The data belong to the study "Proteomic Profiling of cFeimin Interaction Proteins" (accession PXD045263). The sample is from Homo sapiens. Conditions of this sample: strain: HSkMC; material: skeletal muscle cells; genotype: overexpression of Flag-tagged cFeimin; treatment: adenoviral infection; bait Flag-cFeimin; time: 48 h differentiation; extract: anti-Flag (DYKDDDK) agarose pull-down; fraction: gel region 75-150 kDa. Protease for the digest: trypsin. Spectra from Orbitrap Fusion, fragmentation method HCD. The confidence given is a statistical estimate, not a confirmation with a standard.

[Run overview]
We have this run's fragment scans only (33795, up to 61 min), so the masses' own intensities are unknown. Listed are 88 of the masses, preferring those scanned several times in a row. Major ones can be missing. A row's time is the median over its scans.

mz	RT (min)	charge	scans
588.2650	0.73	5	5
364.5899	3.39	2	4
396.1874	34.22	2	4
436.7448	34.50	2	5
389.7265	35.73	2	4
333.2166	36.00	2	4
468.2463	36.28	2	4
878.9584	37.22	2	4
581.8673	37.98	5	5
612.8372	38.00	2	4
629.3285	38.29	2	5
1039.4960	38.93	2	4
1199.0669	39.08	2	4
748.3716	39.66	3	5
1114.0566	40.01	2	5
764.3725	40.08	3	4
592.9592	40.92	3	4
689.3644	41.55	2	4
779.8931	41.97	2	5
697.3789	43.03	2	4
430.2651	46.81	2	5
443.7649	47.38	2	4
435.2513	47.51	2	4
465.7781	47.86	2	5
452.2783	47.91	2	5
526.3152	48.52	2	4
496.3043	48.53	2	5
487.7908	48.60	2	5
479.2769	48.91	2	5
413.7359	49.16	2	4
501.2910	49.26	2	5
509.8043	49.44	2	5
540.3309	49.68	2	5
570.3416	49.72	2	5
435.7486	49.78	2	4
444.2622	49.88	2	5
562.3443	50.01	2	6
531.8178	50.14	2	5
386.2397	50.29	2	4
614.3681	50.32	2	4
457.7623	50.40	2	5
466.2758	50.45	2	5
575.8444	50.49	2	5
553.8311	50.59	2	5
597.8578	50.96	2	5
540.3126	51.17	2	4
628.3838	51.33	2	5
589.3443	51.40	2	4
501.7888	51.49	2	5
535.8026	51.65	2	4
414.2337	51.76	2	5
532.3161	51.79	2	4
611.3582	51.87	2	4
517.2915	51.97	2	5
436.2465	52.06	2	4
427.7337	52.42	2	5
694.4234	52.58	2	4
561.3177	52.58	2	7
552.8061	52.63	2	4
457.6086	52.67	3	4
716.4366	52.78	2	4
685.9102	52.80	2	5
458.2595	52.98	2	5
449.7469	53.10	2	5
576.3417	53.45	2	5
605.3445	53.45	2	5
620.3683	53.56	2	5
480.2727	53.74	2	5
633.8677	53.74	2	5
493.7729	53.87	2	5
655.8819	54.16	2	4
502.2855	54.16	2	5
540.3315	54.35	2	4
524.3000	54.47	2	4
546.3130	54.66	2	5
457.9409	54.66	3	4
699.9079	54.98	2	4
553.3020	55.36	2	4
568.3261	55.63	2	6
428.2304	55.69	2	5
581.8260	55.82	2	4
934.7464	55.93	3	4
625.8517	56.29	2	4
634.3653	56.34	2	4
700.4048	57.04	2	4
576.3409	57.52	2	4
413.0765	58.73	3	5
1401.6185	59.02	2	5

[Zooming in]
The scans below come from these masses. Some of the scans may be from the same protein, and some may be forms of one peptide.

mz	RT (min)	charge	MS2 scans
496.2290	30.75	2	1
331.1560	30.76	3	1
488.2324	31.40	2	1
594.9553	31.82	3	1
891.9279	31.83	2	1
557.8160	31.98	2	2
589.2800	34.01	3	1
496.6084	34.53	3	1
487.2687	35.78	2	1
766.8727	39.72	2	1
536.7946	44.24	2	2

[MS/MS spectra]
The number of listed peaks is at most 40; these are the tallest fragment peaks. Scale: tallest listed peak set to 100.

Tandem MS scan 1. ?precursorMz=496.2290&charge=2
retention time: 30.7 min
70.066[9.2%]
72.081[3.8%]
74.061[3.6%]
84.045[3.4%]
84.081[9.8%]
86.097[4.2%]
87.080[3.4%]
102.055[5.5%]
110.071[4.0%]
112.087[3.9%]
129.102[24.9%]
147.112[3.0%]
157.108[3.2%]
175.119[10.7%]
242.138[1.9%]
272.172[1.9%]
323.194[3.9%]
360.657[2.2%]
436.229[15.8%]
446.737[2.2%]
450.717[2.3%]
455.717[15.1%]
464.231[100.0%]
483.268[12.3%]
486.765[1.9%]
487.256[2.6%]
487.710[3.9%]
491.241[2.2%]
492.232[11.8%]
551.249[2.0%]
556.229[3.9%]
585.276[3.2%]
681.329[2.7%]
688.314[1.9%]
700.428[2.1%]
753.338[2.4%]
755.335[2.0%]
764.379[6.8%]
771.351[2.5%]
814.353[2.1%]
Potential peptides:
- RM[Oxidation]HDFNR - 90%
From: Angiomotin (AMOT, Q4VCS5)
Explained peaks:
m/z 175.119: y1
m/z 436.229: y3
m/z 551.249: y4
m/z 688.314: y5
m/z 556.229: b4
m/z 157.108: y1-H2O
m/z 771.351: y6-CH4SO
m/z 492.232: b4-CH4SO
m/z 753.338: b6-CH4SO
m/z 464.231: prec-CH4SO(2+)
m/z 487.710: prec-NH3(2+)
m/z 110.071: immonium H
m/z 112.087: immonium R-NH3

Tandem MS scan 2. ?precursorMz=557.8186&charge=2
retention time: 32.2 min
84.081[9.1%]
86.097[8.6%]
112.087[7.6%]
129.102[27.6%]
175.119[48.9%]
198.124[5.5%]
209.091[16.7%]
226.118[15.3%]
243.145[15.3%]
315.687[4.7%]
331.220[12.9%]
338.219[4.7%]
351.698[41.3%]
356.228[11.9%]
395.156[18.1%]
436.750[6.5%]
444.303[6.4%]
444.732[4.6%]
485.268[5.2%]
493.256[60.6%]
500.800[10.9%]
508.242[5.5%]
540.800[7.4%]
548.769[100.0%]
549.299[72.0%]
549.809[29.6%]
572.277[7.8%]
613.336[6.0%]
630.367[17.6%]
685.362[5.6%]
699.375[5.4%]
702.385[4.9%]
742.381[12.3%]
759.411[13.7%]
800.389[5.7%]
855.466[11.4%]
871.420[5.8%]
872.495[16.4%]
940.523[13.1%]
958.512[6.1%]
Potential peptides:
- NKLEGEIRR - 99%
From: Angiomotin (AMOT, Q4VCS5) (or a close relative)
Explained peaks:
m/z 175.119: y1
m/z 331.220: y2
m/z 444.303: y3
m/z 630.367: y5
m/z 315.687: y5(2+)
m/z 759.411: y6
m/z 872.495: y7
m/z 436.750: y7(2+)
m/z 500.800: y8(2+)
m/z 243.145: b2
m/z 356.228: b3
m/z 485.268: b4
m/z 940.523: b8
m/z 613.336: y5-NH3
m/z 742.381: y6-NH3
m/z 855.466: y7-NH3
m/z 226.118: b2-NH3
m/z 338.219: b3-H2O
m/z 549.299: prec-NH3(2+)
m/z 84.081: immonium K-NH3
m/z 86.097: immonium L/I
m/z 112.087: immonium R-NH3

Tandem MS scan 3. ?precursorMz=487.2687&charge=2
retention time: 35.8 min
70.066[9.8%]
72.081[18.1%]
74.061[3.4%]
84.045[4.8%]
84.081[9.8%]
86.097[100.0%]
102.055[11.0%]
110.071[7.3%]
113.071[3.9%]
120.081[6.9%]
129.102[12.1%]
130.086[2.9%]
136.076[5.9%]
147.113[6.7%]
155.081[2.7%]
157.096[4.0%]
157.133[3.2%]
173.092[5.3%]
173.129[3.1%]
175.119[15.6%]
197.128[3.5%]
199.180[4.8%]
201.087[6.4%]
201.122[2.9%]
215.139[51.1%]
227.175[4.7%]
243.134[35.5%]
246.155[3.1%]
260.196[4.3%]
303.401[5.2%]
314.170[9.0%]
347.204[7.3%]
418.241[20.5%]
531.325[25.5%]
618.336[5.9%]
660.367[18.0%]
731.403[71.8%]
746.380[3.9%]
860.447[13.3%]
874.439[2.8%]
Potential peptides:
- LEAELATAR - 99%
From: Angiomotin (AMOT, Q4VCS5)
Explained peaks:
m/z 175.119: y1
m/z 246.155: y2
m/z 347.204: y3
m/z 418.241: y4
m/z 531.325: y5
m/z 660.367: y6
m/z 731.403: y7
m/z 860.447: y8
m/z 243.134: b2
m/z 314.170: b3
m/z 215.139: a2
m/z 155.081: int AT-H2O
m/z 173.092: int AT
m/z 201.087: int EA
m/z 74.061: immonium T
m/z 84.045: immonium E-H2O
m/z 86.097: immonium L/I
m/z 102.055: immonium E

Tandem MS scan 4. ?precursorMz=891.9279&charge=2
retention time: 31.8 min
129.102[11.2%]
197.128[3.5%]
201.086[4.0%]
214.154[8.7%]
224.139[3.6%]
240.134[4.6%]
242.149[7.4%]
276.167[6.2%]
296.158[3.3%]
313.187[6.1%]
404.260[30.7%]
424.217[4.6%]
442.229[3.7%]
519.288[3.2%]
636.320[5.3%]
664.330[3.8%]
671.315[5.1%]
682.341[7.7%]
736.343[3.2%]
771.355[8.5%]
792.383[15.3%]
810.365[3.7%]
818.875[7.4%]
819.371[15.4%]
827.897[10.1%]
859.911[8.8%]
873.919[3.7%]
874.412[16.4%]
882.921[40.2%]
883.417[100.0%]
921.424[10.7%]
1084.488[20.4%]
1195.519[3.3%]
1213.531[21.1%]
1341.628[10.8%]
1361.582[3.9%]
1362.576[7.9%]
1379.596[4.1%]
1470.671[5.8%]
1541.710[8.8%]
Potential peptides:
- QLAEKEYEGSEDTRK - 99%
From: Angiomotin (AMOT, Q4VCS5)
Explained peaks:
m/z 404.260: y3
m/z 519.288: y4
m/z 792.383: y7
m/z 921.424: y8
m/z 1084.488: y9
m/z 1213.531: y10
m/z 1341.628: y11
m/z 671.315: y11(2+)
m/z 1470.671: y12
m/z 1541.710: y13
m/z 771.355: y13(2+)
m/z 827.897: y14(2+)
m/z 242.149: b2
m/z 313.187: b3
m/z 442.229: b4
m/z 1379.596: b12
m/z 818.875: b14(2+)
m/z 129.102: y1-H2O
m/z 1195.519: y10-H2O
m/z 224.139: b2-H2O
m/z 296.158: b3-NH3
m/z 424.217: b4-H2O
m/z 682.341: b6-NH3
m/z 1361.582: b12-H2O
m/z 1362.576: b12-NH3
m/z 810.365: b14-NH3(2+)
m/z 214.154: a2
m/z 882.921: prec-H2O(2+)
m/z 883.417: prec-NH3(2+)
m/z 201.086: int AE

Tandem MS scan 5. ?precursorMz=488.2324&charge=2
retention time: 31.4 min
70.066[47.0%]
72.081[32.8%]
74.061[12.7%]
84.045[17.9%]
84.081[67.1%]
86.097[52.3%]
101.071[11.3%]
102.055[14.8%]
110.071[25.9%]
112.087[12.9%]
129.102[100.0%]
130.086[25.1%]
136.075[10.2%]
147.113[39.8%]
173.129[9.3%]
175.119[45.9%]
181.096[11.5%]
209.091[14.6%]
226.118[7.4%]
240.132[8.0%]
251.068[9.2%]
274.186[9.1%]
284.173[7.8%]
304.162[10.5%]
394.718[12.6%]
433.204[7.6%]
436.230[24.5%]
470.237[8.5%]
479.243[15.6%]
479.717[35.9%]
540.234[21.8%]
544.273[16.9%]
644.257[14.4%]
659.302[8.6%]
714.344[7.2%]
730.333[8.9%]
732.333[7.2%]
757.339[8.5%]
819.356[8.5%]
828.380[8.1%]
Compared with scan 1, this peptide measures about 15.99 Da lighter. Recurring here: that scan's y1 and y3. Moved by the same mass: that scan's b4 to 540.234.
Potential peptides:
- RMHDFNR - 90%
From: Angiomotin (AMOT, Q4VCS5)
Explained peaks:
m/z 175.119: y1
m/z 436.230: y3
m/z 819.356: y6
m/z 540.234: b4
m/z 479.717: prec-NH3(2+)
m/z 110.071: immonium H
m/z 112.087: immonium R-NH3

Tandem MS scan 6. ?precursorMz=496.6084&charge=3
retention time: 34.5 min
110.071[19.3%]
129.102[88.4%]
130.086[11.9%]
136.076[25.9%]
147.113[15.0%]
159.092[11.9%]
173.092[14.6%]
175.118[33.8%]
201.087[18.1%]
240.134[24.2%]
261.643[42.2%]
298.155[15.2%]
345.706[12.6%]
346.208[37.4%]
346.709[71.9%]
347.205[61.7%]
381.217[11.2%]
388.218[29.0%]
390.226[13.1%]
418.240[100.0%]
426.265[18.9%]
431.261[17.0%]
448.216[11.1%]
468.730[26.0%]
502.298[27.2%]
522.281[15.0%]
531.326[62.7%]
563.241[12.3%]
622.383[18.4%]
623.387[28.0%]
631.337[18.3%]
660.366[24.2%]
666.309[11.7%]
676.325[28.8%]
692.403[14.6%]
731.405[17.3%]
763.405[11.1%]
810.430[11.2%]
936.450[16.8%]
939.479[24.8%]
Compared with scan 3, this peptide measures about 514.28 Da heavier. Shared peaks include that scan's y1, y3, y4, y5, y6 and y7.
Potential peptides:
- EKEKLEAELATAR - 99%
From: Angiomotin (AMOT, Q4VCS5)
Explained peaks:
m/z 175.118: y1
m/z 347.205: y3
m/z 418.240: y4
m/z 531.326: y5
m/z 660.366: y6
m/z 731.405: y7
m/z 240.134: b2-H2O
m/z 810.430: b7-H2O
m/z 939.479: b8-H2O

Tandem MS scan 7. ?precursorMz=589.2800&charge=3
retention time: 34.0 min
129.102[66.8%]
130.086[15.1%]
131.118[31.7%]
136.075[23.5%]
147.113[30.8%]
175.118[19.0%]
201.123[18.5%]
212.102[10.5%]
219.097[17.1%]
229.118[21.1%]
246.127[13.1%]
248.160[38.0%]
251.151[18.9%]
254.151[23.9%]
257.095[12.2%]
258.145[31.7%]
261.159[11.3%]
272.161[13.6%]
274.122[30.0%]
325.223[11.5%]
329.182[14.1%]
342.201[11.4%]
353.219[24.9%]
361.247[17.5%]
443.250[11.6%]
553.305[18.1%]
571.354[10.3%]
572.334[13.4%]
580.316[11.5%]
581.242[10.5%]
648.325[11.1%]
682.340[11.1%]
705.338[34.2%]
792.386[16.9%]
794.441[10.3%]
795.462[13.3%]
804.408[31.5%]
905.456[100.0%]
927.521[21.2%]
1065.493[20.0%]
Potential peptides:
- [Gln->pyro-Glu]-QLAEKEYEGSEDTRK - 90%
From: Angiomotin (AMOT, Q4VCS5)
Explained peaks:
m/z 147.113: y1
m/z 648.325: y5
m/z 792.386: y7
m/z 553.305: b5
m/z 682.340: b6
m/z 129.102: y1-H2O
m/z 130.086: y1-NH3
m/z 136.075: immonium Y

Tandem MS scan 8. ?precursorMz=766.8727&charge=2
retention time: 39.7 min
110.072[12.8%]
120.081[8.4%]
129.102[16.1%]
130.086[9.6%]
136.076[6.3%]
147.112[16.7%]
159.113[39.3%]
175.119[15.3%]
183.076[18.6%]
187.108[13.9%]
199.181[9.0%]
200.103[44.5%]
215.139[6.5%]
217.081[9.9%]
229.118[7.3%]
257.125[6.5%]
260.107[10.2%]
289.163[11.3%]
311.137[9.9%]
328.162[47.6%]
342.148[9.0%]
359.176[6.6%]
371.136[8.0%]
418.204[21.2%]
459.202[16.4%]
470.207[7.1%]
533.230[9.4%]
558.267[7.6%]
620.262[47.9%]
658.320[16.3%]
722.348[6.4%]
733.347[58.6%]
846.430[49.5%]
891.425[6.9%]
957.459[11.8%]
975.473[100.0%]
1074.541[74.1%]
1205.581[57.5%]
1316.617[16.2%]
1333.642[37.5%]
Potential peptides:
- AQQMVEILSDENR - 99%
From: Angiomotin (AMOT, Q4VCS5)
Explained peaks:
m/z 175.119: y1
m/z 289.163: y2
m/z 418.204: y3
m/z 533.230: y4
m/z 620.262: y5
m/z 733.347: y6
m/z 846.430: y7
m/z 975.473: y8
m/z 1074.541: y9
m/z 1205.581: y10
m/z 1333.642: y11
m/z 200.103: b2
m/z 328.162: b3
m/z 459.202: b4
m/z 558.267: b5
m/z 957.459: y8-H2O
m/z 1316.617: y11-NH3
m/z 658.320: y11-H2O(2+)
m/z 722.348: y12-H2O(2+)
m/z 183.076: b2-NH3
m/z 311.137: b3-NH3
m/z 229.118: int VE
m/z 257.125: int QQ
m/z 260.107: int QM
m/z 359.176: int QMV

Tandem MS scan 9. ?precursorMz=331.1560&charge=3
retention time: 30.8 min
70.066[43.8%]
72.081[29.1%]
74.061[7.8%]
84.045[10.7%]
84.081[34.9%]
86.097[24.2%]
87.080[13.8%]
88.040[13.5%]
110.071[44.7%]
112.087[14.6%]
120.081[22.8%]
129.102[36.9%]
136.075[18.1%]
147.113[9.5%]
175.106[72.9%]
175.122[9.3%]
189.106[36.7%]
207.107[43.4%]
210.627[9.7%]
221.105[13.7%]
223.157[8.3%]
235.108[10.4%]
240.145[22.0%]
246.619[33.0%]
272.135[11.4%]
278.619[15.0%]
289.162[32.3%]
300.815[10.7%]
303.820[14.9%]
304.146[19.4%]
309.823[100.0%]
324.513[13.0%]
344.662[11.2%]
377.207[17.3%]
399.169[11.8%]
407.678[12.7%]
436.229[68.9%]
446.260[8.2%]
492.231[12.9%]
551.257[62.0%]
Same neutral mass as scan 1, in a different charge state and at about the same time. Shared peaks include that scan's y1, y3 and y4.
Potential peptides:
- RM[Oxidation]HDFNR - 99%
From: Angiomotin (AMOT, Q4VCS5)
Explained peaks:
m/z 175.122: y1
m/z 289.162: y2
m/z 436.229: y3
m/z 551.257: y4
m/z 344.662: y5(2+)
m/z 304.146: b2
m/z 221.105: b3(2+)
m/z 278.619: b4(2+)
m/z 272.135: y2-NH3
m/z 240.145: b2-CH4SO
m/z 377.207: b3-CH4SO
m/z 492.231: b4-CH4SO
m/z 309.823: prec-CH4SO(3+)
m/z 88.040: immonium D
m/z 110.071: immonium H
m/z 112.087: immonium R-NH3
m/z 120.081: immonium F

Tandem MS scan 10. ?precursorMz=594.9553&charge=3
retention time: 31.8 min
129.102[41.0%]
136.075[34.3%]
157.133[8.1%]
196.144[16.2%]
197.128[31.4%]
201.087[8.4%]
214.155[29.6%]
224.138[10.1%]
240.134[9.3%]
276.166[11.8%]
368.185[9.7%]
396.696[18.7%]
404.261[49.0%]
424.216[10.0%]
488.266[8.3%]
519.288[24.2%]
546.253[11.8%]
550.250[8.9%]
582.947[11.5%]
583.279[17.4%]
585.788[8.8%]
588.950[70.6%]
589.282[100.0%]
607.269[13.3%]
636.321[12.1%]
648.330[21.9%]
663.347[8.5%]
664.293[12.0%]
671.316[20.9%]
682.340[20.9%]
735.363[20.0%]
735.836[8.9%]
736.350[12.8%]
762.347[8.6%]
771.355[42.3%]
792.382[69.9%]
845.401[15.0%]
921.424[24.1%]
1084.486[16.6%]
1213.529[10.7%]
The same neutral mass as scan 4, at another charge and at about the same time. The peaks in common include that scan's y3, y4, y7, y8, y9, y10, y11(2+) and y13(2+).
Potential peptides:
- QLAEKEYEGSEDTRK - 99%
From: Angiomotin (AMOT, Q4VCS5)
Explained peaks:
m/z 404.261: y3
m/z 519.288: y4
m/z 648.330: y5
m/z 735.363: y6
m/z 368.185: y6(2+)
m/z 792.382: y7
m/z 396.696: y7(2+)
m/z 921.424: y8
m/z 1084.486: y9
m/z 1213.529: y10
m/z 607.269: y10(2+)
m/z 671.316: y11(2+)
m/z 735.836: y12(2+)
m/z 771.355: y13(2+)
m/z 129.102: y1-H2O
m/z 762.347: y13-H2O(2+)
m/z 224.138: b2-H2O
m/z 424.216: b4-H2O
m/z 682.340: b6-NH3
m/z 845.401: b7-NH3
m/z 214.155: a2
m/z 588.950: prec-H2O(3+)
m/z 589.282: prec-NH3(3+)
m/z 201.087: int AE
m/z 550.250: int EKEY
m/z 136.075: immonium Y

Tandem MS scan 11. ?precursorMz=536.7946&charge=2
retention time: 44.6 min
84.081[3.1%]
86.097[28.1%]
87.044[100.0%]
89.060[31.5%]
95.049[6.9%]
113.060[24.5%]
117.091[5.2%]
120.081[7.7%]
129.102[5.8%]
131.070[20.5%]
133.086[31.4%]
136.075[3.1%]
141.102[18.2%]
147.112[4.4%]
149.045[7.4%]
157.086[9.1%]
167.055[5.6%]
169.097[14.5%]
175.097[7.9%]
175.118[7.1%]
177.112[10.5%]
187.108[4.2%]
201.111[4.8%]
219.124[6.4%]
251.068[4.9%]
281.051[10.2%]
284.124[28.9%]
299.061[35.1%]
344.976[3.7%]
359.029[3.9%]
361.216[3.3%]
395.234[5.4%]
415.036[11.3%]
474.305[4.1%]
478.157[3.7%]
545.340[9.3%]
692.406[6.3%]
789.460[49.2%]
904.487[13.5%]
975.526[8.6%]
Potential peptides:
- PADPFAIVSR - 99%
From: Angiomotin (AMOT, Q4VCS5)
Explained peaks:
m/z 175.118: y1
m/z 361.216: y3
m/z 474.305: y4
m/z 545.340: y5
m/z 692.406: y6
m/z 789.460: y7
m/z 395.234: y7(2+)
m/z 904.487: y8
m/z 975.526: y9
m/z 169.097: b2
m/z 284.124: b3
m/z 141.102: a2
m/z 86.097: immonium L/I
m/z 120.081: immonium F

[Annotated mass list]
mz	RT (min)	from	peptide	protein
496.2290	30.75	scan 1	RM[Oxidation]HDFNR	AMOT
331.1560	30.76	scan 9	RM[Oxidation]HDFNR	AMOT
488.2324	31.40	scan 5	RMHDFNR	AMOT
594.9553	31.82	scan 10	QLAEKEYEGSEDTRK	AMOT
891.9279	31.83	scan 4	QLAEKEYEGSEDTRK	AMOT
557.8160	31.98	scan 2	NKLEGEIRR	AMOT (or a close relative)
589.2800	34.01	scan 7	[Gln->pyro-Glu]-QLAEKEYEGSEDTRK	AMOT
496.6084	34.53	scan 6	EKEKLEAELATAR	AMOT
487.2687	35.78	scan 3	LEAELATAR	AMOT
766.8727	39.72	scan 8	AQQMVEILSDENR	AMOT
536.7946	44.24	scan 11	PADPFAIVSR	AMOT

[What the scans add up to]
- Scans 1, 2, 3, 4, 5, 6, 7, 8, 9, 10 and 11: 7 peptides of Angiomotin (AMOT, Q4VCS5). These scans cover residues 424-446, 495-509, 521-535 and 550-562 of its 1084 residues. 1 of the peptides could also come from a close relative.